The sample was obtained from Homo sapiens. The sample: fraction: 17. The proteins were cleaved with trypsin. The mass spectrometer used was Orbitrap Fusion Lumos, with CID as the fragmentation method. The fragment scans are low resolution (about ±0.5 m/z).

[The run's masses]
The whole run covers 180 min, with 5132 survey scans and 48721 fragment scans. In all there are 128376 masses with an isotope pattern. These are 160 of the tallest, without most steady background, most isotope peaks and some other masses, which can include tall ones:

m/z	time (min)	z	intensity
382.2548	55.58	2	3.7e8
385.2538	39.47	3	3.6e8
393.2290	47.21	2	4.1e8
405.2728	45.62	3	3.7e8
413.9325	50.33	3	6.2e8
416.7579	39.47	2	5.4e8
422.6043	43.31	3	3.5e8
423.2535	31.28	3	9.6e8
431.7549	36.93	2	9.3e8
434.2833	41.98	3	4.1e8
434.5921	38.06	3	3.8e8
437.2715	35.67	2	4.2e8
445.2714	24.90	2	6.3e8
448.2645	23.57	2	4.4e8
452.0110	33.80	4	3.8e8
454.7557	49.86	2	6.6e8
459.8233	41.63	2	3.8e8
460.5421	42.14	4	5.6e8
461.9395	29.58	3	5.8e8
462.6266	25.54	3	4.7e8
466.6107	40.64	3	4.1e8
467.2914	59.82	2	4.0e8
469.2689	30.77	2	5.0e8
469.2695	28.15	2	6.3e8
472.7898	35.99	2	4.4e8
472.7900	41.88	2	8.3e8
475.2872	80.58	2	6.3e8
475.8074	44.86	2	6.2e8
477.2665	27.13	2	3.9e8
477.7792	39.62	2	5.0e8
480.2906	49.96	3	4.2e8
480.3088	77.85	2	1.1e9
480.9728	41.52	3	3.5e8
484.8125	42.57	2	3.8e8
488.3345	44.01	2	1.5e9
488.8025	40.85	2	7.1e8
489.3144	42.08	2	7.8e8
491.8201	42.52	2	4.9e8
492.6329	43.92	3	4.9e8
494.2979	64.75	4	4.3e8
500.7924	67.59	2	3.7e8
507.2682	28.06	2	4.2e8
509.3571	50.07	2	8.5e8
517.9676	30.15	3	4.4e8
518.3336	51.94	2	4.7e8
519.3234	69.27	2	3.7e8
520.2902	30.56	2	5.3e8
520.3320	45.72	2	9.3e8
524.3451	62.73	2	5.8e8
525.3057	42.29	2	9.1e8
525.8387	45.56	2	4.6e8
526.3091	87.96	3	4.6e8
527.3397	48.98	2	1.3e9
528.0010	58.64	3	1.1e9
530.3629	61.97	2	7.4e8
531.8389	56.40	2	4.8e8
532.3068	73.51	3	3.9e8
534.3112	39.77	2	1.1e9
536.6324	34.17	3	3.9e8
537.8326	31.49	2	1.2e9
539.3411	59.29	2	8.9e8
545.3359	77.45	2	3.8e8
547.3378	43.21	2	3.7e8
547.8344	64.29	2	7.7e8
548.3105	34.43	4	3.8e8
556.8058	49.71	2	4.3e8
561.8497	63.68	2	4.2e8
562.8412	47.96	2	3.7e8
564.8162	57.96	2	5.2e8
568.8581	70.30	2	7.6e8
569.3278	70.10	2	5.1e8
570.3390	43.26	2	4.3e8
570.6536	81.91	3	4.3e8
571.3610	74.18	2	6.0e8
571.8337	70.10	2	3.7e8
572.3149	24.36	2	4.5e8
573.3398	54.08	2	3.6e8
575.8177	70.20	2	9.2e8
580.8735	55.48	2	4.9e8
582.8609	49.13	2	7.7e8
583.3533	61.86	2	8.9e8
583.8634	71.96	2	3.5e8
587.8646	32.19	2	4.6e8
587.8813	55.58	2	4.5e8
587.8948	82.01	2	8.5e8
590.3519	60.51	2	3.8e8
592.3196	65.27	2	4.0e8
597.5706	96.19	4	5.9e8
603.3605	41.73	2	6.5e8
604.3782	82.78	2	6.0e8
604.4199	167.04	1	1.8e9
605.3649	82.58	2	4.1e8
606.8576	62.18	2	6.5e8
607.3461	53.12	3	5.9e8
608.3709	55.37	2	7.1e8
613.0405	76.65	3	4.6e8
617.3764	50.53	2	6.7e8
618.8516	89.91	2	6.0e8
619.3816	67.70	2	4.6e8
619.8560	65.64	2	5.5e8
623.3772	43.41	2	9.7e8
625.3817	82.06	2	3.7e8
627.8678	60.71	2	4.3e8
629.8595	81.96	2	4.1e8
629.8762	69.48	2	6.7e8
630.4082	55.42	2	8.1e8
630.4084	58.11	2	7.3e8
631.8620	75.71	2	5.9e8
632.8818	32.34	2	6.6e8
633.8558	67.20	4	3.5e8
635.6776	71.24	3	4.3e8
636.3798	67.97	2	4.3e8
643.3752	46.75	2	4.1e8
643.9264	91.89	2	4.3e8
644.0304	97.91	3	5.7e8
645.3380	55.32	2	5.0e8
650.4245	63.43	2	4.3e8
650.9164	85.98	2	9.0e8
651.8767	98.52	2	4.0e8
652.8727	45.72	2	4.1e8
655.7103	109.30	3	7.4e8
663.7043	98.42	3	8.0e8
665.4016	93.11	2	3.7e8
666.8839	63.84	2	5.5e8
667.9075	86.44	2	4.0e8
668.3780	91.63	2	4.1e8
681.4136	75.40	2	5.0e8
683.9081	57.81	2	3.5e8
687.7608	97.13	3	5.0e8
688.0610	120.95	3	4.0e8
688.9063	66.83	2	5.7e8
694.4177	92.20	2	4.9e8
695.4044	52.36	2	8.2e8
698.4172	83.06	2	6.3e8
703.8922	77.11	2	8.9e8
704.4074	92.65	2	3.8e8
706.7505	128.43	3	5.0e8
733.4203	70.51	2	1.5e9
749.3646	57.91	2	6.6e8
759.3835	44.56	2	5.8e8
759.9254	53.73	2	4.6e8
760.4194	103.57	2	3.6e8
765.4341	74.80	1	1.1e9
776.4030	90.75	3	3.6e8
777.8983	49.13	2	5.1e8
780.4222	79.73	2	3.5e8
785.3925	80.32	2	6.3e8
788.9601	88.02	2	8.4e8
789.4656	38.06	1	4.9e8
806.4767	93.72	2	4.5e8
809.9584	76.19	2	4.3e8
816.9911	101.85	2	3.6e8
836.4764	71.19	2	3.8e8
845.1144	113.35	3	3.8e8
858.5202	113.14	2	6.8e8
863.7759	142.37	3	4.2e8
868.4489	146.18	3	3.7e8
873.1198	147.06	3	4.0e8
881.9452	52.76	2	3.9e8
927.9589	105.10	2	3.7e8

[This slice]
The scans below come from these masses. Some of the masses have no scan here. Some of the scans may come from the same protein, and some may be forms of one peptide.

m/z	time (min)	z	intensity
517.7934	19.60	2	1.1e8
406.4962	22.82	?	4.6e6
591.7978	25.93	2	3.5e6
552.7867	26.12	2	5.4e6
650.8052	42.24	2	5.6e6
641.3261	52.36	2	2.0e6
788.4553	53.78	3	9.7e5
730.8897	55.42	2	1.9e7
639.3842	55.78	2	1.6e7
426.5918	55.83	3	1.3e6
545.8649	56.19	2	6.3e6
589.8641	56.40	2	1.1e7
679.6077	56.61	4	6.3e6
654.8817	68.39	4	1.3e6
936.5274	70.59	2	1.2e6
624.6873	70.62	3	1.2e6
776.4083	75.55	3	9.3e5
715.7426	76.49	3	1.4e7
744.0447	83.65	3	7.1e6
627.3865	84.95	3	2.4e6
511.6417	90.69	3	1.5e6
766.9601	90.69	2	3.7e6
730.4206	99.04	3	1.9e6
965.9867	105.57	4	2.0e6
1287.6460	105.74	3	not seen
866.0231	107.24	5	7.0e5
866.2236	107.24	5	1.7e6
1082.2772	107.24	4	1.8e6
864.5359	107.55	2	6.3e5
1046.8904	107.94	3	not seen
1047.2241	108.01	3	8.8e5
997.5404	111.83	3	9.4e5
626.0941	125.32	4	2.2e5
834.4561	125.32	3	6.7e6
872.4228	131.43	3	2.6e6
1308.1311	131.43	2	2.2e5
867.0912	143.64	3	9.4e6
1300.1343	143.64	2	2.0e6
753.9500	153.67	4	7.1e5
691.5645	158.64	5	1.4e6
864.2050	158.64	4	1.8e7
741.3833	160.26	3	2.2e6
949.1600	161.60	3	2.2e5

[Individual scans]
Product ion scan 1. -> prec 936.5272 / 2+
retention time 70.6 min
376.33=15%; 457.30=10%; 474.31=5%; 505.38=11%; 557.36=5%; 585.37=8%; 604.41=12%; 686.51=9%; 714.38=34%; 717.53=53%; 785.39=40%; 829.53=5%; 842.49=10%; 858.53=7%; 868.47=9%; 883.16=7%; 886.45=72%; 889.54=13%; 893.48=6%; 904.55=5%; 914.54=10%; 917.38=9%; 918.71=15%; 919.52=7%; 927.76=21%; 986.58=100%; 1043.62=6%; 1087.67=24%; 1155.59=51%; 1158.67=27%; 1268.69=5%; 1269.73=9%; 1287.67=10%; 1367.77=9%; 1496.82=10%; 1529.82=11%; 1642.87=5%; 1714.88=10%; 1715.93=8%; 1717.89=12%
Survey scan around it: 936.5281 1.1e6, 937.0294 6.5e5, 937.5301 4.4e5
Peak identities: y1 +K[TMT6plex] (376.33), y2 +E (505.38), y3 +V (604.41), y4 +I (717.53), y6 +GD (889.54), y7 +P (986.58), y8 +T (1087.67), y9 +A (1158.67), y10 +E (1287.67), y12 +NQ (1529.82), b2 +[TMT6plex]-IN (457.30), b3 +Q (585.37), b4 +E (714.38), b5 +A (785.39), b6 +T (886.45), b9 +PGD (1155.59), b10 +I (1268.69), b11 +V (1367.77), b12 +E (1496.82), y10-H2O (1269.73), b6-H2O (868.47), a3 (557.36), a4 (686.51), a6 (858.53), p-H2O(2+) (927.76)
ID: [TMT6plex]-INQEATPGDIVEK[TMT6plex] - near certain
Source protein: C-myc promoter-binding protein (DENND4A, Q7Z401)

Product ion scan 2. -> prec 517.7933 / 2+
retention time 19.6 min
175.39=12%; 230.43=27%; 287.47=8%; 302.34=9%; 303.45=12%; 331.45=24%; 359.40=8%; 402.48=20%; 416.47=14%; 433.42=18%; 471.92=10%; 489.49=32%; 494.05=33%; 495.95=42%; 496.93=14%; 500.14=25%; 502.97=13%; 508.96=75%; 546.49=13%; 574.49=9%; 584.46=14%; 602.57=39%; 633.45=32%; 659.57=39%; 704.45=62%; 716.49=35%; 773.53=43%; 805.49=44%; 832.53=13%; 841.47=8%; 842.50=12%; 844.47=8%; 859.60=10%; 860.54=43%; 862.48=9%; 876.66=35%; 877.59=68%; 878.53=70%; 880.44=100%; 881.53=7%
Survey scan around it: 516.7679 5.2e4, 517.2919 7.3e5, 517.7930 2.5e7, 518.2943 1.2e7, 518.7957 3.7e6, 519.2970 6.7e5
Peak identities: y1 +R (175.39), y5 (433.42), y6 +L (546.49), y7 +S (633.45), y8 +A (704.45), b1 +[TMT6plex]-T (331.45), b2 +A (402.48), b3 +S (489.49), b4 +L (602.57), b5 +G (659.57), b6 +G (716.49), b7 +G (773.53), b8 +S (860.54), y3-NH3 (302.34), y4-NH3 (359.40), b4-H2O (584.46), b8-H2O (842.50), a1 (303.45), a4 (574.49), p-H2O(2+) (508.96)
ID: [TMT6plex]-TASLGGGSR - near certain
Source protein: Collagen alpha-1(XVII) chain (COL17A1, Q9UMD9)

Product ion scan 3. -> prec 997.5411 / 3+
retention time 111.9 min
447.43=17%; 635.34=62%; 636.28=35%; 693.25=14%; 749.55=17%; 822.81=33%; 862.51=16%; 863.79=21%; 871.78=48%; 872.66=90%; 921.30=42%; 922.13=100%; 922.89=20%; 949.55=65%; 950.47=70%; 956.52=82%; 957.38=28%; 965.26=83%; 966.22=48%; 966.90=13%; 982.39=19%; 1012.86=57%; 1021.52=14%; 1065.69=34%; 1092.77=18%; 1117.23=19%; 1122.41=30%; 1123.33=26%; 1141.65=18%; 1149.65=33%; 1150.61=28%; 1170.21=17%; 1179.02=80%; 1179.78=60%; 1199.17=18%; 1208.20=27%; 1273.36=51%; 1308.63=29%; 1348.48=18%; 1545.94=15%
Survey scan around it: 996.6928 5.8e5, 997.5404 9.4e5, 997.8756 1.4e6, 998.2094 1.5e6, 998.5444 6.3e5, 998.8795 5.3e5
Peak identities: y2 +AK[TMT6plex] (447.43), y4 +GM (635.34), y6 +NL (862.51), y7 +S (949.55), y9 +SI (1149.65), b10(2+) (822.81), b11(2+) +V (871.78), b12(2+) +V (921.30), b13(2+) +S (965.26), b14(2+) +I (1021.52), b16(2+) +SN (1122.41), b17(2+) +L (1179.02), b20(2+) +GMA (1308.63), y9+i (1150.61)
ID: [TMT6plex]-YEK[TMT6plex]DQGSFTEVVSISNLGMAK[TMT6plex] - near certain
Source protein: Cation-independent mannose-6-phosphate receptor (IGF2R, P11717)

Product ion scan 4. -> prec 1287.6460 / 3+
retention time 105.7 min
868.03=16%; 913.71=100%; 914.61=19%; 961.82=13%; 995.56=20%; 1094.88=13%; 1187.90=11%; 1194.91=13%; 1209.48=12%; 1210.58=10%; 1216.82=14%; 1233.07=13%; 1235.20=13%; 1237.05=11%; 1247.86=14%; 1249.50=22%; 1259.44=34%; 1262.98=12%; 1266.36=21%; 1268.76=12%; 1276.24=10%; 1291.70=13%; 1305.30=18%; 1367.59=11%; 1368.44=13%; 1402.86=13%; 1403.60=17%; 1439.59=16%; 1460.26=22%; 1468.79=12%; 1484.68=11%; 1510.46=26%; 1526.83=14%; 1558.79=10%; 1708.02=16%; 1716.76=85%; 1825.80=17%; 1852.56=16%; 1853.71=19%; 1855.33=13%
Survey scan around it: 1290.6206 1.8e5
Peak identities: y8 (995.56), y10 +LT (1209.48), y12 +GT (1367.59), y13 +T (1468.79), y14 +K[TMT6plex] (1825.80), y14(2+) (913.71), y17(2+) +C[Carbamidomethyl]SD (1094.88), y23(2+) (1403.60), y25(2+) +TL (1510.46), y29(2+) (1716.76), b19(2+) (1247.86), b20(2+) +G (1276.24), b24(2+) (1484.68), y20-H2O(2+) (1235.20), y10+i (1210.58)
ID: [TMT6plex]-SLPSVETLGC[Carbamidomethyl]TSVIC[Carbamidomethyl]SDK[TMT6plex]TGTLTTNQMSVC[Carbamidomethyl]R - very likely
Source protein: Sarcoplasmic/endoplasmic reticulum calcium ATPase 2 (ATP2A2, P16615) (or a close relative)

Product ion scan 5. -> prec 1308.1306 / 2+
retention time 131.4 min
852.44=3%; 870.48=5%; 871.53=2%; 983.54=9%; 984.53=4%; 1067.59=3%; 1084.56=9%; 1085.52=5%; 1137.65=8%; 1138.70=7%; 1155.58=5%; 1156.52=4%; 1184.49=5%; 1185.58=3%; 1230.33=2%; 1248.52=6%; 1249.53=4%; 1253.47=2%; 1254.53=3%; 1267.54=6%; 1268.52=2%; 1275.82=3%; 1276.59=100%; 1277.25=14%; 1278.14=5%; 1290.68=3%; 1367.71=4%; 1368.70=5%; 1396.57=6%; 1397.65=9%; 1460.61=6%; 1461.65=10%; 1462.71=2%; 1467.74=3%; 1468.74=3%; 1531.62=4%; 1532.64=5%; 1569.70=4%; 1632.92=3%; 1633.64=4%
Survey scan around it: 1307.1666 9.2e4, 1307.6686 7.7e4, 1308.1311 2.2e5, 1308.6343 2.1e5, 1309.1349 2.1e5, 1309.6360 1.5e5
Peak identities: y9 (1085.52), y10 +Y (1248.52), y12 +PD (1460.61), y13 +A (1531.62), b5 (870.48), b6 +L (983.54), b7 +T (1084.56), b8 +A (1155.58), b10 +PD (1367.71), b5-H2O (852.44), b7-NH3 (1067.59), b8-H2O (1137.65), b5+i (871.53), b6+i (984.53), b8+i (1156.52), y10+i (1249.53)
ID: [TMT6plex]-NYLSYLTAPDYSAFETDIM[Oxidation]R - very likely
Source protein: Pre-mRNA-splicing factor SPF27 (BCAS2, O75934)

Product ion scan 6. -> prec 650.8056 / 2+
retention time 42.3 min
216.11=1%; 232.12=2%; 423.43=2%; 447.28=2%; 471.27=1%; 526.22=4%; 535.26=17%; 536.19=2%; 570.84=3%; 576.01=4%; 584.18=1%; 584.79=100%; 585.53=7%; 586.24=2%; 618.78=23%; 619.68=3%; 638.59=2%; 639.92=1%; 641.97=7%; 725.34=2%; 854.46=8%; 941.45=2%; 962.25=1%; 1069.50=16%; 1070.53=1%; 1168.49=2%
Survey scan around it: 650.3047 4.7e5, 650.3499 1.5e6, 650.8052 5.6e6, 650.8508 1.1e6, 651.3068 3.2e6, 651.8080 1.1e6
Peak identities: y2 +VN (232.12), y4 +SQ (447.28), b4 (725.34), b5 +E (854.46), b6 +S (941.45), b7 +Q (1069.50), b8 +V (1168.49), p-H2O(2+) (641.97), b7+i (1070.53)
ID: [TMT6plex]-FTC[Carbamidomethyl]SESQVN - near certain
Source protein: Cation-independent mannose-6-phosphate receptor (IGF2R, P11717)

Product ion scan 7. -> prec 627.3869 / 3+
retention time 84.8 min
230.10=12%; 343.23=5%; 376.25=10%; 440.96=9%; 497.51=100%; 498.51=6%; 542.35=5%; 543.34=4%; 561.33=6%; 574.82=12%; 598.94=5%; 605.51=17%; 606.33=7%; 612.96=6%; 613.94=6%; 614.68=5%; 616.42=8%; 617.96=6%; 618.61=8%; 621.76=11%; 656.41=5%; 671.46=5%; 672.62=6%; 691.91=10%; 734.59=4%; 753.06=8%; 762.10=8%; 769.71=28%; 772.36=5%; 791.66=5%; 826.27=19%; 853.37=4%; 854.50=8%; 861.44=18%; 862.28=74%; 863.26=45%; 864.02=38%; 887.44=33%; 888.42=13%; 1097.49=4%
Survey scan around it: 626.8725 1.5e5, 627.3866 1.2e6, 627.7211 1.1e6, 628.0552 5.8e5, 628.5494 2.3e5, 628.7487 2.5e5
Peak identities: y1 +K[TMT6plex] (376.25), y3(2+) +FK[TMT6plex] (440.96), y4(2+) +I (497.51), y6(2+) +TD (605.51), y9(2+) +AQE (769.71), b1 +[TMT6plex]-L (343.23), b3 +AQ (542.35), b4 +E (671.46), b5 +T (772.36), b6 +D (887.44), b9(2+) +IFK[TMT6plex] (753.06), p-H2O(3+) (621.76), b6+i (888.42)
ID: [TMT6plex]-LAQETDIFK[TMT6plex]K[TMT6plex] - near certain
Source protein: 40S small subunit processome assembly factor 1 (FSAF1, Q8NDD1)

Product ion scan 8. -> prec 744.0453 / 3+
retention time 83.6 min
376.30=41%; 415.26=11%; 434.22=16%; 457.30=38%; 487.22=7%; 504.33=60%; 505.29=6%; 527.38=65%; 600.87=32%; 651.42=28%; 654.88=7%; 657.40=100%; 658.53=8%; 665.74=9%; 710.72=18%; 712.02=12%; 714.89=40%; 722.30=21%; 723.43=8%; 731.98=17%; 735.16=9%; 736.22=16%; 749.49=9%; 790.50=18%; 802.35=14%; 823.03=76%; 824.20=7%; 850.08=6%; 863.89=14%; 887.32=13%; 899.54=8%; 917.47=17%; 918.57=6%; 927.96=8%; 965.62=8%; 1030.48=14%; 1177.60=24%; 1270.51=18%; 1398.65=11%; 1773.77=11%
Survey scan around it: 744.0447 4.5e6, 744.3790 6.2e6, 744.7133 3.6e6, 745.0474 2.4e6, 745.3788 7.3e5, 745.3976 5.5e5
Peak identities: y1 +K[TMT6plex] (376.30), y2 +Q (504.33), y4 +C[Trioxidation]F (802.35), y5 +D (917.47), y6 +I (1030.48), y7 +F (1177.60), y13 (1773.77), y13(2+) (887.32), y14(2+) +R (965.62), b2 +[TMT6plex]-AR (457.30), b6(2+) (434.22), b8(2+) +GE (527.38), b9(2+) +F (600.87), b10(2+) +I (657.40), b11(2+) +D (714.89), b13(2+) +C[Trioxidation]F (863.89), b14(2+) +Q (927.96), y2-NH3 (487.22), y5-H2O (899.54), y3 or b4 (651.42), y11(2+) or b12(2+) (790.50), y2+i (505.29), y5+i (918.57)
ID: [TMT6plex]-ARPPSEGEFIDC[Trioxidation]FQK[TMT6plex] - very likely
Source protein: Epidermal growth factor receptor kinase substrate 8-like protein 2 (EPS8L2, Q9H6S3)

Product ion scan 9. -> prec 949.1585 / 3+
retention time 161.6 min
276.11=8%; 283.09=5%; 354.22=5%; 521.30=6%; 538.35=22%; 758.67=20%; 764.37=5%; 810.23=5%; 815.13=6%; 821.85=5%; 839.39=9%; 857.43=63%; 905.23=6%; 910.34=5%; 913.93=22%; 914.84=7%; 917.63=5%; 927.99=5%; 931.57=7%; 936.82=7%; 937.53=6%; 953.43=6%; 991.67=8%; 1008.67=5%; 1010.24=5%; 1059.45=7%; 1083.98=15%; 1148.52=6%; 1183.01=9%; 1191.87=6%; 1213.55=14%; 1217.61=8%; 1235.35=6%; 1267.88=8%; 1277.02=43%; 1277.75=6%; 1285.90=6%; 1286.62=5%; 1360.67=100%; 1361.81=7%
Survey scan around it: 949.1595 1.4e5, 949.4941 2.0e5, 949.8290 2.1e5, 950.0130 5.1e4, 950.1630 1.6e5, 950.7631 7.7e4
Peak identities: y2 +PC[Carbamidomethyl] (276.11), y10 (1217.61), b6 (764.37), b8 +LN (991.67), b13(2+) (758.67), b14(2+) +I (815.13), b17(2+) +YLN (1010.24), b18(2+) +F (1083.98), b20(2+) +ES (1191.87), b21(2+) +S (1235.35), b22(2+) +T (1285.90), b20-H2O(2+) (1183.01), b22-H2O(2+) (1277.02)
ID: [TMT6plex]-VAGPPILNPIANEIYLNFESSTPC[Carbamidomethyl] - toss-up
Source protein: Cation-independent mannose-6-phosphate receptor (IGF2R, P11717), if the peptide is right

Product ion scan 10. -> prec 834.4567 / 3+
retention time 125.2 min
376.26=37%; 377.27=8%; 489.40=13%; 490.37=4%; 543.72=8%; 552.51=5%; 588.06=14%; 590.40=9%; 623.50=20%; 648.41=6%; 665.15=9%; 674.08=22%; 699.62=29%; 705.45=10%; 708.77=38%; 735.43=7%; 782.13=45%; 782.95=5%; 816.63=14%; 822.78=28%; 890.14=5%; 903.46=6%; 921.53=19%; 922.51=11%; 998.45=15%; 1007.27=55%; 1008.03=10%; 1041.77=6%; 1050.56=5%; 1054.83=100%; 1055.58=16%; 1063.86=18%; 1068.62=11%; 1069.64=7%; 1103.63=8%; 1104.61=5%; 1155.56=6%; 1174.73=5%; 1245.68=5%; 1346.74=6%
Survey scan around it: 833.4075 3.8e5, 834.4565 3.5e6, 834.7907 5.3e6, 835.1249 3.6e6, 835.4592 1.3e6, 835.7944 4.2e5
Peak identities: y1 +K[TMT6plex] (376.26), y2 +L (489.40), y3 +T (590.40), y4 +D (705.45), y6 +SE (921.53), y7 +F (1068.62), y8 +S (1155.56), b4 (648.41), b5 +S (735.43), b9 (1103.63), b9(2+) (552.51), b10 +A (1174.73), b10(2+) (588.06), b11 +A (1245.68), b11(2+) (623.50), b12 +T (1346.74), b12(2+) (674.08), b18(2+) (1007.27), b19(2+) +L (1063.86), y7-H2O (1050.56), b13-H2O(2+) (708.77), b14-H2O(2+) (782.13), b16-H2O(2+) (890.14), b19-H2O(2+) (1054.83), y1+i (377.27), y2+i (490.37), y6+i (922.51), y7+i (1069.64), b9+i (1104.61)
ID: [TMT6plex]-VFTASPASIAATSFSEDTLK[TMT6plex] - near certain
Source protein: Collagen alpha-1(XVII) chain (COL17A1, Q9UMD9)

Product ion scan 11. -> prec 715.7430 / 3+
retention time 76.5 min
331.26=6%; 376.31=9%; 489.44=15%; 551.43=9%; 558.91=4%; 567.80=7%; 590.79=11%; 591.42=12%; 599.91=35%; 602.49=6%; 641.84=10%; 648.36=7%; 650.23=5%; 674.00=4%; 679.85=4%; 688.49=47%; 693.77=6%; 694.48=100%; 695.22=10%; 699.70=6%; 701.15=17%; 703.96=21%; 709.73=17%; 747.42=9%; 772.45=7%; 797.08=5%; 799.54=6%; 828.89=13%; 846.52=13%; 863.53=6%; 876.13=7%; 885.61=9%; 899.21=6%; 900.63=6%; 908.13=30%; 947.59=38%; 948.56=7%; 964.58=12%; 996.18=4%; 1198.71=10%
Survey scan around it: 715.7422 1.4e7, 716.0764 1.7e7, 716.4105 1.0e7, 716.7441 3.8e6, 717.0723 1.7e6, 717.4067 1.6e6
Peak identities: y1 +K[TMT6plex] (376.31), y2 +L (489.44), y3 +L (602.49), y5 +M[Oxidation]N (863.53), y6 +T (964.58), y7(2+) +H (551.43), y8 +P (1198.71), y8(2+) (599.91), y14(2+) (908.13), b1 +[TMT6plex]-T (331.26), b4 +PGY (648.36), b5 +V (747.42), b6 +V (846.52), b7 +T (947.59), b9(2+) +PH (591.42), b10(2+) +T (641.84), b12(2+) +M[Oxidation]N (772.45), b13(2+) +L (828.89), b14(2+) +L (885.61), y14-H2O(2+) (899.21), p-H2O(3+) (709.73), b7+i (948.56)
ID: [TMT6plex]-TPGYVVTPHTM[Oxidation]NLLK[TMT6plex] - near certain
Source protein: Glutamine--tRNA ligase (QARS1, P47897)

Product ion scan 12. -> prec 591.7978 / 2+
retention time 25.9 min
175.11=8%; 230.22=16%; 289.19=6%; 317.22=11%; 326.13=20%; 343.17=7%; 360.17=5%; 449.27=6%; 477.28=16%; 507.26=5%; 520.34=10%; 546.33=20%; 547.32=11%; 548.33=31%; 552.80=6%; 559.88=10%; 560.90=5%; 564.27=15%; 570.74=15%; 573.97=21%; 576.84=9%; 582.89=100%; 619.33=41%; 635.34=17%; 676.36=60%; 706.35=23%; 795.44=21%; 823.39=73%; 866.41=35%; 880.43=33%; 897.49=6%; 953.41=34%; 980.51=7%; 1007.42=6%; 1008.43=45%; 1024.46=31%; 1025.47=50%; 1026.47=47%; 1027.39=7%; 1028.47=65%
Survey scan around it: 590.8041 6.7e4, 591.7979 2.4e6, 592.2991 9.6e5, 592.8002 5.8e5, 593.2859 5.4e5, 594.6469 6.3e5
Peak identities: y1 +R (175.11), y3 +GQ (360.17), y4 +F (507.26), y5 +G (564.27), y6 +A (635.34), y7 +A (706.35), y8 +C[Carbamidomethyl] (866.41), b1 +[TMT6plex]-S (317.22), b2 +C[Carbamidomethyl] (477.28), b3 +A (548.33), b4 +A (619.33), b5 +G (676.36), b6 +F (823.39), b7 +G (880.43), b8 +Q (1008.43), y3-NH3 (343.17), y5-H2O (546.33), a1 (289.19), a2 (449.27), a3 (520.34), a6 (795.44), a8 (980.51), p-H2O(2+) (582.89)
ID: [TMT6plex]-SC[Carbamidomethyl]AAGFGQR - near certain
Source protein: Dynactin subunit 1 (DCTN1, Q14203)

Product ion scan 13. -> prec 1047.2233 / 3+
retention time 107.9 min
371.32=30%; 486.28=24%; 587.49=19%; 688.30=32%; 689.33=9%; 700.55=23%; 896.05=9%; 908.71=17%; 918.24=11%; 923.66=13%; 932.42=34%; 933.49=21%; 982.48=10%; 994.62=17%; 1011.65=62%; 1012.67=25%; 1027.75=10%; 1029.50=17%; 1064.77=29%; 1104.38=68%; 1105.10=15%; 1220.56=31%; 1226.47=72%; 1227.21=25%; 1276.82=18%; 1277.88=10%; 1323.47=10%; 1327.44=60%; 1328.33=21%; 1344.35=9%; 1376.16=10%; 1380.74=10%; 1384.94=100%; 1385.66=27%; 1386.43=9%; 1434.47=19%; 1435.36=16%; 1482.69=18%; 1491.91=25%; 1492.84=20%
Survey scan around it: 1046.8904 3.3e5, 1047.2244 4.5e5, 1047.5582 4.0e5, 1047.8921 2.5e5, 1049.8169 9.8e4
Peak identities: y3 +VPR (371.32), y4 +D (486.28), y6 +SD (688.30), y8 +ED (932.42), y11 +FED (1323.47), y16(2+) (1064.77), y19(2+) +PVD (1220.56), y20(2+) +L (1276.82), b1 +[TMT6plex]-K[TMT6plex] (587.49), b2 +L (700.55), b5 +PVD (1011.65), b10(2+) (908.71), b11(2+) +F (982.48), b13(2+) +ED (1104.38), b15(2+) +ED (1226.47), b17(2+) +SD (1327.44), b18(2+) +D (1384.94), b18(3+) (923.66), b19(2+) +V (1434.47), b20(2+) +P (1482.69), y9-H2O (1029.50), b5-NH3 (994.62), y6+i (689.33), y8+i (933.49), b5+i (1012.67)
ID: [TMT6plex]-K[TMT6plex]LPVDSVFNK[TMT6plex]FEDEDSDDVPR isolated at M+1 - near certain
Source protein: RNA-binding protein 25 (RBM25, P49756)

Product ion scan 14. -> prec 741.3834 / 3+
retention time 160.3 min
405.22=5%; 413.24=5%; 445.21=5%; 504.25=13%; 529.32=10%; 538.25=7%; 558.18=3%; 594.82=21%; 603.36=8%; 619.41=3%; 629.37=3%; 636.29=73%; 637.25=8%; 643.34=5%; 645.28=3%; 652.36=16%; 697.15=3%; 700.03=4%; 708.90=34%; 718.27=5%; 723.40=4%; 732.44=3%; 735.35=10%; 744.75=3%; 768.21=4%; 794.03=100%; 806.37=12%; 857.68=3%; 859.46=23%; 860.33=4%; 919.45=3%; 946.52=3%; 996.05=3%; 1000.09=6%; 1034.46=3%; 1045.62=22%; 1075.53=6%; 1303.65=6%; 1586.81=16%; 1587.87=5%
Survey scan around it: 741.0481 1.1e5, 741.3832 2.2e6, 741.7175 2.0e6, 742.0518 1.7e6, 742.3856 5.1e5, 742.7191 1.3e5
Peak identities: y5 (636.29), y6 +V (735.35), y7 +A (806.37), y8 +L (919.45), y9 +D (1034.46), b3 +[TMT6plex]-WTQ (645.28), b5 +TL (859.46), b6 +S (946.52), b7 +E (1075.53), b7(2+) (538.25), b8(2+) +L (594.82), b9 +D (1303.65), b9(2+) (652.36), b10(2+) +L (708.90), b12 +AV (1586.81), b12(2+) (794.03), b15(2+) +PFC[Carbamidomethyl] (996.05), b16(2+) +V (1045.62), y6-NH3 (718.27), b9-H2O(2+) (643.34), b10-H2O(2+) (700.03), y5+i (637.25), b5+i (860.33), b12+i (1587.87)
ID: [TMT6plex]-WTQTLSELDLAVPFC[Carbamidomethyl]VN - near certain
Source protein: Nuclear migration protein nudC (NUDC, Q9Y266)

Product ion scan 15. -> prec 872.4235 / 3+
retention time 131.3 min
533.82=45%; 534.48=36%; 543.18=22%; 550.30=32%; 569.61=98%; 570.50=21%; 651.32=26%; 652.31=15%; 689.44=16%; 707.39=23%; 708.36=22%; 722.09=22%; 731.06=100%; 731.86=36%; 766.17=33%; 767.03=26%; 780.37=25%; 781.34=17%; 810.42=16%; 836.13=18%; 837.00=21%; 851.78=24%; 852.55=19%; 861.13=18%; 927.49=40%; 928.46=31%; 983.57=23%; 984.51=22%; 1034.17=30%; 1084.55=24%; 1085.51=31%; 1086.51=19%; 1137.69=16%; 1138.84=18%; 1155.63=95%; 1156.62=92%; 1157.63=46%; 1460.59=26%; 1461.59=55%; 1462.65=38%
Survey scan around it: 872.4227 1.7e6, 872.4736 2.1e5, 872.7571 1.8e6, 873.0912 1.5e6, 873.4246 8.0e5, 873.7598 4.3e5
The same neutral mass as scan 5, in a different charge state and at about the same time. The peaks in common include that scan's b6, b7, b8, y9 and y12.
Peak identities: y4 (550.30), y5 +T (651.32), y6 +E (780.37), y7 +F (927.49), y9 +SA (1085.51), y12 +PDY (1460.59), y12(2+) (731.06), b4 (707.39), b6 +YL (983.57), b7 +T (1084.55), b8 +A (1155.63), b4-H2O (689.44), b8-H2O (1137.69), b13-H2O(2+) (836.13), b18-H2O(2+) (1138.84), y9(2+) or b7(2+) (543.18), b11(2+) or y13(2+) (766.17), y9+i (1086.51)
ID: [TMT6plex]-NYLSYLTAPDYSAFETDIM[Oxidation]R - very likely
Source protein: Pre-mRNA-splicing factor SPF27 (BCAS2, O75934)

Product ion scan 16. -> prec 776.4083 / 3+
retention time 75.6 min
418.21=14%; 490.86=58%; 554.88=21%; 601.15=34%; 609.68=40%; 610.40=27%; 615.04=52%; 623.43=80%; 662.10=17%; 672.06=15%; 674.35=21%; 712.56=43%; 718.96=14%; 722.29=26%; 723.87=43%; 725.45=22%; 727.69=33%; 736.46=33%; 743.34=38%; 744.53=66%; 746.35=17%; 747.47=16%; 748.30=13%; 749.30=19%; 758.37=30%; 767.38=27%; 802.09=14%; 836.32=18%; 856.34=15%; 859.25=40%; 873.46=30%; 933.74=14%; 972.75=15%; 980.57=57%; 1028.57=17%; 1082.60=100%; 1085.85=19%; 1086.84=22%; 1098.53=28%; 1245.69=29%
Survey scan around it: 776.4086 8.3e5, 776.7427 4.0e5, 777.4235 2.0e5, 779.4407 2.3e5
Peak identities: y3 +FSK[TMT6plex] (610.40), y4 +D (725.45), y5 +M (856.34), y7 +PE (1082.60), y9(2+) +QH (674.35), b4 (980.57), b4(2+) (490.86), b5(2+) +Q (554.88), b6 +H (1245.69), b6(2+) (623.43), b7(2+) +P (672.06), b8(2+) +E (736.46), b9(2+) +M (802.09), b10(2+) +D (859.25)
ID: [TMT6plex]-K[TMT6plex]FMDQHPEMDFSK[TMT6plex] - near certain
Source protein: Nuclear migration protein nudC (NUDC, Q9Y266)

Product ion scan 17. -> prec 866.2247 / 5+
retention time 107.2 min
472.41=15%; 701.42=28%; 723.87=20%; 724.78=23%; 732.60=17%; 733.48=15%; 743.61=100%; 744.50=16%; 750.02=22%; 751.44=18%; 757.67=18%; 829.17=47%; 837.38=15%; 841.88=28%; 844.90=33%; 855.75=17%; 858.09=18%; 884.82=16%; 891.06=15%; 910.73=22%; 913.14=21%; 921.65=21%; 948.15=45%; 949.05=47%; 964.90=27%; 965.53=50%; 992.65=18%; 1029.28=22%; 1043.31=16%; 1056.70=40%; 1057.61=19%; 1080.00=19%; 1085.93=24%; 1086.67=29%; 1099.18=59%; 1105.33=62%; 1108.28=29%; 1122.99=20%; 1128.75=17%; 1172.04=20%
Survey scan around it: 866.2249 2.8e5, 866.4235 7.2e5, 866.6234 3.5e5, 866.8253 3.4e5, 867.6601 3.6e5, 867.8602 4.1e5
Peak identities: y12(2+) (750.02), y14(2+) +SA (829.17), y16(2+) +QG (921.65), y18(2+) +QS (1029.28), y20(2+) +GT (1108.28), y21(2+) +Q (1172.04), y26(3+) (948.15), y30(3+) (1105.33), y31(3+) +A (1128.75), b5 (701.42), b12(2+) (743.61), b16(2+) (949.05), b17(2+) +S (992.65), b18(2+) +Q (1056.70), y19(2+) or y29-H2O(3+) (1080.00)
ID: [TMT6plex]-EAASLLEAGEERPGEQSQGTQSQGSALQDPEC[Carbamidomethyl]FAHLLR isolated at M+1 - very likely
Source protein: Menin (MEN1, O00255)

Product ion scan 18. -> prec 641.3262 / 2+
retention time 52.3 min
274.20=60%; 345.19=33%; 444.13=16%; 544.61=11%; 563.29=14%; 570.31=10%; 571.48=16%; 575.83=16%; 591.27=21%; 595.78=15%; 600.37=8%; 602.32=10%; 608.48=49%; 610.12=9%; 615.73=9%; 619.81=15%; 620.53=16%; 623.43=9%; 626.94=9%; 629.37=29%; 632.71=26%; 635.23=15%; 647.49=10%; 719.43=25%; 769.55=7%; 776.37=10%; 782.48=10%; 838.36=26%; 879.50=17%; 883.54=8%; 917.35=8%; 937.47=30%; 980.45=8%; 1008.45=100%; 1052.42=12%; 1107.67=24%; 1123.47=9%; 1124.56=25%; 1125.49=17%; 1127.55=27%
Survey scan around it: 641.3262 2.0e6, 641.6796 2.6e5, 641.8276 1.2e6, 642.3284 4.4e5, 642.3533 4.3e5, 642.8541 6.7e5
Peak identities: y2 +VR (274.20), y4 +C[Carbamidomethyl]E (563.29), y6 +FQ (838.36), y7 +V (937.47), b1 +[TMT6plex]-D (345.19), b3 +VF (591.27), b4 +Q (719.43), b5 +C[Carbamidomethyl] (879.50), b6 +E (1008.45), b7 +V (1107.67), a6 (980.45)
ID: [TMT6plex]-DVFQC[Carbamidomethyl]EVR - near certain
Source protein: Glia-derived nexin (SERPINE2, P07093)

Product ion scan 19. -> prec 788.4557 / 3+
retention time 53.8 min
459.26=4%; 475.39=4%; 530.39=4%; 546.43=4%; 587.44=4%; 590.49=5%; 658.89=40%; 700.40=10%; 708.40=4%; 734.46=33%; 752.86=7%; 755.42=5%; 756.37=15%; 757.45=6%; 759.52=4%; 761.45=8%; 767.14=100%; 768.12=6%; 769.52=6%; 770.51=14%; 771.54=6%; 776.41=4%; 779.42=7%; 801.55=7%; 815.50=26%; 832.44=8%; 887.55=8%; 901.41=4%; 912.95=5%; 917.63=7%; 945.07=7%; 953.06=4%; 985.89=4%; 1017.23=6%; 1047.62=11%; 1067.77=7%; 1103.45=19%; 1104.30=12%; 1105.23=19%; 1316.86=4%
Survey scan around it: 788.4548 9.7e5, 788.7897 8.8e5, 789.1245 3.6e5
Peak identities: y5 (734.46), y6(2+) +K[TMT6plex] (546.43), y8 +PQ (1316.86), y8(2+) (658.89), y11(2+) +SPY (832.44), y13(2+) +GL (917.63), y14(2+) +A (953.06), y15(2+) +Q (1017.23), b2 +[TMT6plex]-TQ (459.26), b3 +A (530.39), b4 +G (587.44), b5 +L (700.40), b8 +SPY (1047.62), b11(2+) +PQK[TMT6plex] (815.50), b6-H2O (769.52), b6-NH3 (770.51), a6 (759.52), b6-NH3+i (771.54)
ID: [TMT6plex]-TQAGLSPYPQK[TMT6plex]PSSSK[TMT6plex] - near certain
Source protein: Tubulin monoglutamylase TTLL4 (TTLL4, Q14679)

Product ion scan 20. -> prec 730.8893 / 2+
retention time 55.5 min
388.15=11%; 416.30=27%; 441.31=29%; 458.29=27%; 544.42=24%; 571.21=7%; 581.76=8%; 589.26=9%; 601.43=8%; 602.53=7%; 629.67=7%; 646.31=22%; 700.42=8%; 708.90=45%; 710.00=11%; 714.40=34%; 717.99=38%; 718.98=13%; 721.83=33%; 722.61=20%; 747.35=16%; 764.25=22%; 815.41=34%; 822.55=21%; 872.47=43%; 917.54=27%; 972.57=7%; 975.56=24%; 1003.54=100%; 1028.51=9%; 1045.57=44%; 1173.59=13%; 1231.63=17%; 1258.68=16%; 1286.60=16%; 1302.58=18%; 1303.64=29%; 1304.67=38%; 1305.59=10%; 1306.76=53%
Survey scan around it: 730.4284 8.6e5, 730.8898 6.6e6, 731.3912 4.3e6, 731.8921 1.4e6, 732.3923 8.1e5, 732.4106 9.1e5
Peak identities: y4 (458.29), y5 +M (589.26), y6 +G (646.31), y7 +T (747.35), y9 +GL (917.54), y10 +Q (1045.57), b2 +[TMT6plex]-GE (416.30), b3 +Q (544.42), b4 +G (601.43), b5 +L (714.40), b6 +T (815.41), b7 +G (872.47), b8 +M (1003.54), b10 +P[Oxidation]G (1173.59), b11 +I (1286.60), y4-NH3 (441.31), y5-H2O (571.21), y10-NH3 (1028.51), a2 (388.15), a8 (975.56), a11 (1258.68), p-H2O(2+) (721.83)
ID: [TMT6plex]-GEQGLTGMP[Oxidation]GIR - very likely / [TMT6plex]-GEQGLTGM[Oxidation]PGIR - long shot
Source protein: Collagen alpha-1(XVII) chain (COL17A1, Q9UMD9)

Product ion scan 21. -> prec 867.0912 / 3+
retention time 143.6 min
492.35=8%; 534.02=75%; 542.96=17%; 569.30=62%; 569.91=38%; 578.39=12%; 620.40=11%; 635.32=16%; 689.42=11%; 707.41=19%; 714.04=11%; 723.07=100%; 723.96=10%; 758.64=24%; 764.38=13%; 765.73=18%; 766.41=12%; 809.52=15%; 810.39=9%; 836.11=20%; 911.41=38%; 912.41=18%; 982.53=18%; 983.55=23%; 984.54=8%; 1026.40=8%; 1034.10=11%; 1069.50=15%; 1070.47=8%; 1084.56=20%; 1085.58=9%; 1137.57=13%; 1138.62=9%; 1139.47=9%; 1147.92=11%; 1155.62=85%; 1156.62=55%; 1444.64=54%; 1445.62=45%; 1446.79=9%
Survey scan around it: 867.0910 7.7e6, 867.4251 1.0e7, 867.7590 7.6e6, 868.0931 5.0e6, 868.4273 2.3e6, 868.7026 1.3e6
Compared with scan 5, this peptide measures about 15.99 Da lighter. Recurring here: that scan's b6, b7 and b8. Shifted by that mass: scan 5's y9 to 1069.50, y12 to 1444.64.
Peak identities: y5 (635.32), y6 +E (764.38), y7 +F (911.41), y8 +A (982.53), y9 +S (1069.50), y12 +PDY (1444.64), y12(2+) (723.07), y13(2+) +A (758.64), b3 +[TMT6plex]-NYL (620.40), b4 +S (707.41), b6 +YL (983.55), b7 +T (1084.56), b7(2+) (542.96), b8 +A (1155.62), b8(2+) (578.39), b12(2+) (809.52), b18(2+) (1147.92), y12-H2O(2+) (714.04), b4-H2O (689.42), b8-H2O (1137.57), b13-H2O(2+) (836.11), y7+i (912.41), b6+i (984.54), y9+i (1070.47), b7+i (1085.58), b8+i (1156.62), y12+i (1445.62)
ID: [TMT6plex]-NYLSYLTAPDYSAFETDIMR - near certain
Source protein: Pre-mRNA-splicing factor SPF27 (BCAS2, O75934)

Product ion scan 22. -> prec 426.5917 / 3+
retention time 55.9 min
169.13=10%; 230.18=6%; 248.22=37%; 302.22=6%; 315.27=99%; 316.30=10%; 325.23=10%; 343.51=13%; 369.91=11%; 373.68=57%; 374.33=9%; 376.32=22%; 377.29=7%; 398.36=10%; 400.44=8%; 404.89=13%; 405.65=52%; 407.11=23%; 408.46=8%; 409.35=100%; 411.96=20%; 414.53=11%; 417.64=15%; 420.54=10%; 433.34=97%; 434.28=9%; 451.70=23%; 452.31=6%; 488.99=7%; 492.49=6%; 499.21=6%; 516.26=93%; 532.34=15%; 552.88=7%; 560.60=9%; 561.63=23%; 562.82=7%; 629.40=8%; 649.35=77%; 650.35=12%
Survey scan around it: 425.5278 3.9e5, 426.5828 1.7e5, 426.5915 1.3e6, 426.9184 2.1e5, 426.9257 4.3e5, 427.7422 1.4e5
Peak identities: y1 +K[TMT6plex] (376.32), y2 +G (433.34), y3 +V (532.34), y4 +P (629.40), y4(2+) (315.27), b4 (649.35), b4(2+) (325.23), b5(2+) +P (373.68), b7(2+) or y7(2+) (451.70), y2+i (434.28), b4+i (650.35)
ID: [TMT6plex]-FNTGPVGK[TMT6plex] - near certain
Source protein: Pre-mRNA-processing-splicing factor 8 (PRPF8, Q6P2Q9)

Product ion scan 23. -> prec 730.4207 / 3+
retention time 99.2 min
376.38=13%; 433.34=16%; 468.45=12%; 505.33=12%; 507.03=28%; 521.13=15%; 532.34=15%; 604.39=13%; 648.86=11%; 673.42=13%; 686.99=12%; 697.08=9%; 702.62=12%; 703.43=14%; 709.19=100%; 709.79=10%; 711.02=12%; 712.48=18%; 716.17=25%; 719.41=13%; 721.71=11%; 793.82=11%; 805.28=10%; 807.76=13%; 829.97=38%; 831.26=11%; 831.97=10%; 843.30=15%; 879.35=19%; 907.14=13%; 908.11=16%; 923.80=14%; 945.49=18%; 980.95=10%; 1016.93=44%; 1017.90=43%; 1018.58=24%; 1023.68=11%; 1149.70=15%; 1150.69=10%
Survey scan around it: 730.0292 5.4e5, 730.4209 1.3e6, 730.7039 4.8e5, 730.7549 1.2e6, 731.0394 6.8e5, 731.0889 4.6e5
Peak identities: y1 +K[TMT6plex] (376.38), y2 +E (505.33), y3 +V (604.39), y4 +V (703.43), y7 +PWY (1149.70), y14(2+) (945.49), b8(2+) (521.13), b13(2+) (843.30), y9-H2O(2+) (709.19), y7+i (1150.69)
ID: [TMT6plex]-ANIGGLREPWYVVEK[TMT6plex] - near certain
Source protein: Mitochondrial tRNA-specific 2-thiouridylase 1 (TRMU, O75648)

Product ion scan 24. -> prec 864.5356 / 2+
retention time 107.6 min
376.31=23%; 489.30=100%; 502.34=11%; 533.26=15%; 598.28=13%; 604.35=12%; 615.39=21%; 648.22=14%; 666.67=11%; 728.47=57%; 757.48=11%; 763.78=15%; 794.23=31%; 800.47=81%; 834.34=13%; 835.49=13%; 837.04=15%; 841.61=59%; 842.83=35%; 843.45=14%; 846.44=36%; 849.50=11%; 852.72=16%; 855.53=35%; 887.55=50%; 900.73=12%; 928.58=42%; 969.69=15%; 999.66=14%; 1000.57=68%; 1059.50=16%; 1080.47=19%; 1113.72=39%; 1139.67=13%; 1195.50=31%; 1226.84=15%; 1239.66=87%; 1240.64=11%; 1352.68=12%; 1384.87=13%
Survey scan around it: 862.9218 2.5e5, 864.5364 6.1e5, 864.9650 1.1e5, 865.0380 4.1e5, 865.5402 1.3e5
Peak identities: y1 +K[TMT6plex] (376.31), y2 +I (489.30), y3 +D (604.35), y5 +PV (800.47), y6 +S (887.55), y7 +L (1000.57), y8 +I (1113.72), y9 +L (1226.84), y11 +GT (1384.87), b3 +[TMT6plex]-NGT (502.34), b4 +L (615.39), b5 +I (728.47), b6 +L (841.61), b7 +S (928.58), b10 +PVD (1239.66), b11 +I (1352.68), b4-NH3 (598.28), p-H2O(2+) (855.53), b10+i (1240.64)
ID: [TMT6plex]-NGTLILSPVDIK[TMT6plex] - near certain
Source protein: 40S small subunit processome assembly factor 1 (FSAF1, Q8NDD1)

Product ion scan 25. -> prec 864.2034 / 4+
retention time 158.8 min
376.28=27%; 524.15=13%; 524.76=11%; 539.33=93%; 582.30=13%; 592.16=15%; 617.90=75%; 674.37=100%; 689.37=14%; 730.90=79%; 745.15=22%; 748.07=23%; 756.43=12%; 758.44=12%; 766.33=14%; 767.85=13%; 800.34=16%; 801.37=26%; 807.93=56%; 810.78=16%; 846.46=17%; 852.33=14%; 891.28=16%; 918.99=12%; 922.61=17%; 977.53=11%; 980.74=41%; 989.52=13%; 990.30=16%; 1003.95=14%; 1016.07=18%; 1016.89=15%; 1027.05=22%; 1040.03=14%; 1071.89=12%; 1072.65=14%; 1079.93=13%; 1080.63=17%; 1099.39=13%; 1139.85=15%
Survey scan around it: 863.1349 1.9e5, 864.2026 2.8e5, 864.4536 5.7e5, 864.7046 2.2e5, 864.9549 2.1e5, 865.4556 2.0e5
Peak identities: y1 +K[TMT6plex] (376.28), y4 +AEL (689.37), y9(2+) (745.15), y13(2+) (980.74), y14(2+) +A (1016.07), y16(3+) +LQ (758.44), b16(2+) (1040.03)
ID: [TMT6plex]-EFEETMDALQADIDQLEAEK[TMT6plex]AELK[TMT6plex] - very likely
Source protein: Dynactin subunit 1 (DCTN1, Q14203)

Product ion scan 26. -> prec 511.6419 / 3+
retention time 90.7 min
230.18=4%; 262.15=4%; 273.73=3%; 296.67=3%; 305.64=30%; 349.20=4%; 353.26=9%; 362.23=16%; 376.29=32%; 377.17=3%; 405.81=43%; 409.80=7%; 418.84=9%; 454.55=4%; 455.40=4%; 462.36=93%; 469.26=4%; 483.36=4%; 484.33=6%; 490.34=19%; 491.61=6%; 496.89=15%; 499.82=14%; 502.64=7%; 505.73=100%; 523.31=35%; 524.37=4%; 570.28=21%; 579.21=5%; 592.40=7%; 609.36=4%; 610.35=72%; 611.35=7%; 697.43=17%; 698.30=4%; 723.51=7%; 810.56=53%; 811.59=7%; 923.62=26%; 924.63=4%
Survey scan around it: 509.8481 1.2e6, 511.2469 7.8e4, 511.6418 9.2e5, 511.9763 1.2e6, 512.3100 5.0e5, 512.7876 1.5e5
Peak identities: y1 +K[TMT6plex] (376.29), y2 +M[Oxidation] (523.31), y2(2+) (262.15), y3 +S (610.35), y3(2+) (305.64), y4 +L (723.51), y4(2+) (362.23), y5(2+) +L (418.84), y6(2+) +E (483.36), b4 (697.43), b4(2+) (349.20), b5 +L (810.56), b5(2+) (405.81), b6 +L (923.62), b6(2+) (462.36), y3-H2O (592.40), y4-H2O(2+) (353.26), y5-H2O(2+) (409.80), b7-H2O(2+) (496.89), b8-H2O(2+) (570.28), y1+i (377.17), y2+i (524.37), y3+i (611.35), b4+i (698.30), b5+i (811.59), b6+i (924.63)
ID: [TMT6plex]-QPIELLSM[Oxidation]K[TMT6plex] - near certain
Source protein: Pre-mRNA-splicing factor SPF27 (BCAS2, O75934)

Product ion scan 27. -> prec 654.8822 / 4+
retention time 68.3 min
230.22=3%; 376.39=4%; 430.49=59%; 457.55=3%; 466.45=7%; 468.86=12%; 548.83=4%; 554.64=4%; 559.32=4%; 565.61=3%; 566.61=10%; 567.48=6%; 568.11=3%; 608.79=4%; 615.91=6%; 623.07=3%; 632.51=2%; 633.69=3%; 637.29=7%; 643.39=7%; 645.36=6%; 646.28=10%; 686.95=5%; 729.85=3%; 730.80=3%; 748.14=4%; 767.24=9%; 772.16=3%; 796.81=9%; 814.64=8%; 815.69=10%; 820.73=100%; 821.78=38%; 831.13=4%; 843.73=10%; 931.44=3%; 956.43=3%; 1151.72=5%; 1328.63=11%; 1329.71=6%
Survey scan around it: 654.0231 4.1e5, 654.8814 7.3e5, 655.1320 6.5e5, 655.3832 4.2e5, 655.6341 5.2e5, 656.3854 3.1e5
Peak identities: y1 +K[TMT6plex] (376.39), y4(2+) +PTK[TMT6plex] (466.45), y7(2+) +EDK[TMT6plex] (767.24), y8(2+) +Q (831.13), y8(3+) (554.64), y9(3+) +Y (608.79), y11(3+) +FS (686.95), y12(3+) +E (729.85), b2 +[TMT6plex]-SL (430.49), b3 +E (559.32), b6 +FSY (956.43), b9 +QED (1328.63), b10(2+) +K[TMT6plex] (843.73), b9+i (1329.71)
ID: [TMT6plex]-SLEFSYQEDK[TMT6plex]PTK[TMT6plex]K[TMT6plex] - near certain
Source protein: Peroxidasin homolog (PXDN, Q92626)

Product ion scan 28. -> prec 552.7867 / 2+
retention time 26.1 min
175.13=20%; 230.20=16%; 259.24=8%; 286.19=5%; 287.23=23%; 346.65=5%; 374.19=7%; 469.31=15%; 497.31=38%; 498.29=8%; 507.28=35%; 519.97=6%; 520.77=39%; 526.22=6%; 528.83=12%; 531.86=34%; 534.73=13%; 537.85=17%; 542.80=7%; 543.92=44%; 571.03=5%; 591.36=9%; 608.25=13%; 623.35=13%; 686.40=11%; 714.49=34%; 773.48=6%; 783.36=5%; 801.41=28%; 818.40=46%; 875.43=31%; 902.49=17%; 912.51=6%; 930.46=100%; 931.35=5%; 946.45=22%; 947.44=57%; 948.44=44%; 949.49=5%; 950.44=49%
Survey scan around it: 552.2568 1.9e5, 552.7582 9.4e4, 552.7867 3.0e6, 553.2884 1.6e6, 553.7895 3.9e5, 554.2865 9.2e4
Peak identities: y1 +R (175.13), y5 (608.25), y7 +PL (818.40), b1 +[TMT6plex]-G (287.23), b3 +PL (497.31), b5 +GC[Carbamidomethyl] (714.49), b6 +S (801.41), b7 +E (930.46), y2-H2O (286.19), y3-NH3 (374.19), b6-H2O (783.36), b7-H2O (912.51), a1 (259.24), a3 (469.31), a5 (686.40), a6 (773.48), a7 (902.49), p-H2O(2+) (543.92), b3+i (498.29), b7+i (931.35)
ID: [TMT6plex]-GPLGC[Carbamidomethyl]SER - near certain
Source protein: Cation-independent mannose-6-phosphate receptor (IGF2R, P11717)

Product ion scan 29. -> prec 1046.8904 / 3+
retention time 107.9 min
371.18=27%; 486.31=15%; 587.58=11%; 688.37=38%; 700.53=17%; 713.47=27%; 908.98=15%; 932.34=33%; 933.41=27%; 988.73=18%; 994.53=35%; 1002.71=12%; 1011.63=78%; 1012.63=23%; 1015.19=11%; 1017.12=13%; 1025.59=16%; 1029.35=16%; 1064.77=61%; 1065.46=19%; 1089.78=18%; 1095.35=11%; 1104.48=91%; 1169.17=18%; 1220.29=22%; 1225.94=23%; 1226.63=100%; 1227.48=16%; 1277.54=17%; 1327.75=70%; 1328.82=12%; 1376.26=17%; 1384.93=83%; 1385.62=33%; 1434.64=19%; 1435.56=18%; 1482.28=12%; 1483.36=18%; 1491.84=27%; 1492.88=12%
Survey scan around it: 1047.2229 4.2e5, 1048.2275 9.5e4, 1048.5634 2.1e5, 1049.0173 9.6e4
Peak identities: y3 +VPR (371.18), y4 +D (486.31), y6 +SD (688.37), y8 +ED (932.34), y16(2+) (1064.77), y19(2+) +PVD (1220.29), b2 +[TMT6plex]-K[TMT6plex]L (700.53), b5 +PVD (1011.63), b10(2+) (908.98), b13(2+) +FED (1104.48), b15(2+) +ED (1226.63), b18(2+) +SDD (1384.93), b19(2+) +V (1434.64), y9-H2O (1029.35), b5-NH3 (994.53), b13-H2O(2+) (1095.35), b5+i (1012.63)
ID: [TMT6plex]-K[TMT6plex]LPVDSVFNK[TMT6plex]FEDEDSDDVPR - very likely
Source protein: RNA-binding protein 25 (RBM25, P49756)

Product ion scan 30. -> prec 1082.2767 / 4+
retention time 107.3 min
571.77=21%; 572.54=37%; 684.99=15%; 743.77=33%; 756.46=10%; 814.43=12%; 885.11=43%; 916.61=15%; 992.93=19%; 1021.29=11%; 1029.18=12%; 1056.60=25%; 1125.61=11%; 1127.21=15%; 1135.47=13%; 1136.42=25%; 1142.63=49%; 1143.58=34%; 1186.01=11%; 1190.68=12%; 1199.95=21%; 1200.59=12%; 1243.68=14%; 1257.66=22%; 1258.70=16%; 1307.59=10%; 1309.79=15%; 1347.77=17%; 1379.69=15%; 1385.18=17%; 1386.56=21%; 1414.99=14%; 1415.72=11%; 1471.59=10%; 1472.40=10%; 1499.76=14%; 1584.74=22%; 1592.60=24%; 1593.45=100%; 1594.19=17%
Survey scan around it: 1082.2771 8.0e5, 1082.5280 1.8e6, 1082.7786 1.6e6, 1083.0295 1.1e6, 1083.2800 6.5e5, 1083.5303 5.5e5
Peak identities: y6 (756.46), y7 +C[Carbamidomethyl] (916.61), y9 +PE (1142.63), y9(2+) (571.77), y10 +D (1257.66), y18(2+) (1029.18), b6 (814.43), b10 (1200.59), b12(2+) +ER (743.77), b15(2+) +PGE (885.11), b17(2+) +QS (992.93), b18(2+) +Q (1056.60), b20(2+) +GT (1135.47), b21(2+) +Q (1199.95), b23(2+) +SQ (1307.59), b26(2+) +GSA (1414.99), b27(2+) +L (1471.59), y9-NH3 (1125.61), b21-H2O(2+) (1190.68), y9+i (1143.58), y10+i (1258.70)
ID: [TMT6plex]-EAASLLEAGEERPGEQSQGTQSQGSALQDPEC[Carbamidomethyl]FAHLLR - very likely
Source protein: Menin (MEN1, O00255)

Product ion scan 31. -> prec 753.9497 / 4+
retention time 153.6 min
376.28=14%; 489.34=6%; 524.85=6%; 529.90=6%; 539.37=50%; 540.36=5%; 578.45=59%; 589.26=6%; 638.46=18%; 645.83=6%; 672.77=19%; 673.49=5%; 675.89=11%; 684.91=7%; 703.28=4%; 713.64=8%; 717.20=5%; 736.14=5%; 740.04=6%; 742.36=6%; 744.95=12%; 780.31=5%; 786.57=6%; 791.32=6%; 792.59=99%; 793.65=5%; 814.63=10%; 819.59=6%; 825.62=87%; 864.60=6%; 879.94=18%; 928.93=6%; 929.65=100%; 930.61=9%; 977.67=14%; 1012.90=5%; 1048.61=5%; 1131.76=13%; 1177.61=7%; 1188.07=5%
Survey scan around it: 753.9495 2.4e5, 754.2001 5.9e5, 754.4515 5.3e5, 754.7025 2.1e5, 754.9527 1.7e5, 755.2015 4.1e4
Peak identities: y1 +K[TMT6plex] (376.28), y2 +Y (539.37), y3 +V (638.46), y5 +LL (864.60), y7(2+) +PP (529.90), y8(2+) +P (578.45), y12(2+) (786.57), b7(2+) (672.77), b10(2+) +PAD (814.63), b12(2+) +TE (929.65), b16(2+) (1131.76), y2+i (540.36)
ID: [TMT6plex]-LFPPW[Trp->Kynurenin]IK[TMT6plex]PADTEPPPLLVYK[TMT6plex] - likely
Source protein: Pre-mRNA-processing-splicing factor 8 (PRPF8, Q6P2Q9), if the peptide is right

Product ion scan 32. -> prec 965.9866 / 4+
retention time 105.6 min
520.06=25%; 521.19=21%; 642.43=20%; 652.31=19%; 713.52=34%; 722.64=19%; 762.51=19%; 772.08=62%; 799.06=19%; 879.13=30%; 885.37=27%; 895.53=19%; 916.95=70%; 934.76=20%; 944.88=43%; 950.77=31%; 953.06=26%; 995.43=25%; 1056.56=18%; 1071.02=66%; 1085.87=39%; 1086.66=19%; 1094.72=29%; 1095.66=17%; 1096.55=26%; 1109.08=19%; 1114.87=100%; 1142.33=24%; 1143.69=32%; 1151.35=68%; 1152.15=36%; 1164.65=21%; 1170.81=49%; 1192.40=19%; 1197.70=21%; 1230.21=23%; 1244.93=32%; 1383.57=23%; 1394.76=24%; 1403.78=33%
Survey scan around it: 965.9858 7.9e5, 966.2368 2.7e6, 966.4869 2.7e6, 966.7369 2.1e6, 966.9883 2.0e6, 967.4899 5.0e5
Peak identities: y5 (652.31), y8 +TNQ (995.43), y9 +T (1096.55), y17(2+) (1094.72), y18(2+) +I (1151.35), y22(3+) (916.95), b5 (713.52), b8 +ETL (1056.56), b22(2+) (1383.57), y18-H2O(2+) (1142.33)
ID: [TMT6plex]-SLPSVETLGC[Carbamidomethyl]TSVIC[Carbamidomethyl]SDK[TMT6plex]TGTLTTNQMSVC[Carbamidomethyl]R - very likely
Source protein: Sarcoplasmic/endoplasmic reticulum calcium ATPase 2 (ATP2A2, P16615) (or a close relative)

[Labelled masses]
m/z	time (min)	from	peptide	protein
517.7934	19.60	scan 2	[TMT6plex]-TASLGGGSR	COL17A1
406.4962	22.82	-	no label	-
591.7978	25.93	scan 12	[TMT6plex]-SC[Carbamidomethyl]AAGFGQR	DCTN1
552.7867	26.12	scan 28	[TMT6plex]-GPLGC[Carbamidomethyl]SER	IGF2R
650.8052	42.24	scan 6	[TMT6plex]-FTC[Carbamidomethyl]SESQVN	IGF2R
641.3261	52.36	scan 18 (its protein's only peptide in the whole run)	[TMT6plex]-DVFQC[Carbamidomethyl]EVR	SERPINE2 (rests on one peptide)
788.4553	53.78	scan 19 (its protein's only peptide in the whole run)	[TMT6plex]-TQAGLSPYPQK[TMT6plex]PSSSK[TMT6plex]	TTLL4 (rests on one peptide)
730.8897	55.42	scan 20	[TMT6plex]-GEQGLTGMP[Oxidation]GIR (site uncertain)	COL17A1
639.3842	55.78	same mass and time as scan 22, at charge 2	[TMT6plex]-FNTGPVGK[TMT6plex]	PRPF8
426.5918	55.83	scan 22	[TMT6plex]-FNTGPVGK[TMT6plex]	PRPF8
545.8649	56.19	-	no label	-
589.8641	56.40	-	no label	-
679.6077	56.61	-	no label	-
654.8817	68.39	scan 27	[TMT6plex]-SLEFSYQEDK[TMT6plex]PTK[TMT6plex]K[TMT6plex]	PXDN
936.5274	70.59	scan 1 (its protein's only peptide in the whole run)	[TMT6plex]-INQEATPGDIVEK[TMT6plex]	DENND4A (rests on one peptide)
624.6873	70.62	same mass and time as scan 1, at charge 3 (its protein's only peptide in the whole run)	[TMT6plex]-INQEATPGDIVEK[TMT6plex]	DENND4A (rests on one peptide)
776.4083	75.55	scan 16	[TMT6plex]-K[TMT6plex]FMDQHPEMDFSK[TMT6plex]	NUDC
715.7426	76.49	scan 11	[TMT6plex]-TPGYVVTPHTM[Oxidation]NLLK[TMT6plex]	QARS1
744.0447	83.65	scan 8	[TMT6plex]-ARPPSEGEFIDC[Trioxidation]FQK[TMT6plex]	EPS8L2
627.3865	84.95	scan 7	[TMT6plex]-LAQETDIFK[TMT6plex]K[TMT6plex]	FSAF1
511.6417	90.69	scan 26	[TMT6plex]-QPIELLSM[Oxidation]K[TMT6plex]	BCAS2
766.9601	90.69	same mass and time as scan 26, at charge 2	[TMT6plex]-QPIELLSM[Oxidation]K[TMT6plex]	BCAS2
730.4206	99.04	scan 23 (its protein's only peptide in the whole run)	[TMT6plex]-ANIGGLREPWYVVEK[TMT6plex]	TRMU (rests on one peptide)
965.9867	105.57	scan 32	[TMT6plex]-SLPSVETLGC[Carbamidomethyl]TSVIC[Carbamidomethyl]SDK[TMT6plex]TGTLTTNQMSVC[Carbamidomethyl]R	ATP2A2 (or a close relative)
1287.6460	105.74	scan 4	[TMT6plex]-SLPSVETLGC[Carbamidomethyl]TSVIC[Carbamidomethyl]SDK[TMT6plex]TGTLTTNQMSVC[Carbamidomethyl]R	ATP2A2 (or a close relative)
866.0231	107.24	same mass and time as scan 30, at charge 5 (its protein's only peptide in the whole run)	[TMT6plex]-EAASLLEAGEERPGEQSQGTQSQGSALQDPEC[Carbamidomethyl]FAHLLR	MEN1 (rests on one peptide)
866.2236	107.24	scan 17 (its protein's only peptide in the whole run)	[TMT6plex]-EAASLLEAGEERPGEQSQGTQSQGSALQDPEC[Carbamidomethyl]FAHLLR isolated at M+1	MEN1 (rests on one peptide)
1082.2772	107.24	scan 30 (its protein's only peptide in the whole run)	[TMT6plex]-EAASLLEAGEERPGEQSQGTQSQGSALQDPEC[Carbamidomethyl]FAHLLR	MEN1 (rests on one peptide)
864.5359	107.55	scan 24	[TMT6plex]-NGTLILSPVDIK[TMT6plex]	FSAF1
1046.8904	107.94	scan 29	[TMT6plex]-K[TMT6plex]LPVDSVFNK[TMT6plex]FEDEDSDDVPR	RBM25
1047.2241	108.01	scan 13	[TMT6plex]-K[TMT6plex]LPVDSVFNK[TMT6plex]FEDEDSDDVPR isolated at M+1	RBM25
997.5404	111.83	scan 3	[TMT6plex]-YEK[TMT6plex]DQGSFTEVVSISNLGMAK[TMT6plex]	IGF2R
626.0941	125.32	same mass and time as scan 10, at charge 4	[TMT6plex]-VFTASPASIAATSFSEDTLK[TMT6plex]	COL17A1
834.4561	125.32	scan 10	[TMT6plex]-VFTASPASIAATSFSEDTLK[TMT6plex]	COL17A1
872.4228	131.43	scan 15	[TMT6plex]-NYLSYLTAPDYSAFETDIM[Oxidation]R	BCAS2
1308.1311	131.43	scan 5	[TMT6plex]-NYLSYLTAPDYSAFETDIM[Oxidation]R	BCAS2
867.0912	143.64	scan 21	[TMT6plex]-NYLSYLTAPDYSAFETDIMR	BCAS2
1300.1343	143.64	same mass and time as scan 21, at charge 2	[TMT6plex]-NYLSYLTAPDYSAFETDIMR	BCAS2
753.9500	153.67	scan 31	[TMT6plex]-LFPPW[Trp->Kynurenin]IK[TMT6plex]PADTEPPPLLVYK[TMT6plex] (uncertain)	PRPF8, if the peptide is right
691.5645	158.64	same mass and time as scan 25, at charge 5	[TMT6plex]-EFEETMDALQADIDQLEAEK[TMT6plex]AELK[TMT6plex]	DCTN1
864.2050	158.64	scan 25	[TMT6plex]-EFEETMDALQADIDQLEAEK[TMT6plex]AELK[TMT6plex]	DCTN1
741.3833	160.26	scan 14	[TMT6plex]-WTQTLSELDLAVPFC[Carbamidomethyl]VN	NUDC
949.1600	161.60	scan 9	[TMT6plex]-VAGPPILNPIANEIYLNFESSTPC[Carbamidomethyl] (uncertain)	IGF2R, if the peptide is right

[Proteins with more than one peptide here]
- Scans 2, 10 and 20: 3 peptides of Collagen alpha-1(XVII) chain (COL17A1, Q9UMD9). These scans cover residues 43-51, 370-389 and 755-766 of its 1497 residues.
- Scans 3, 6 and 28: 3 peptides of Cation-independent mannose-6-phosphate receptor (IGF2R, P11717). These scans cover residues 834-854, 1474-1482 and 2035-2042 of its 2491 residues. Scan 9 may belong here too.
- Scans 5, 15, 21 and 26: 2 peptides of Pre-mRNA-splicing factor SPF27 (BCAS2, O75934). These scans cover residues 48-67 and 77-85 of its 225 residues.
- Scans 7 and 24: 2 peptides of 40S small subunit processome assembly factor 1 (FSAF1, Q8NDD1). These scans cover residues 231-240 and 273-284 of its 293 residues.
- Scans 12 and 25: 2 peptides of Dynactin subunit 1 (DCTN1, Q14203). These scans cover residues 1011-1034 and 1251-1259 of its 1278 residues.
- Scans 14 and 16: 2 peptides of Nuclear migration protein nudC (NUDC, Q9Y266). These scans cover residues 174-190 and 315-327 of its 331 residues.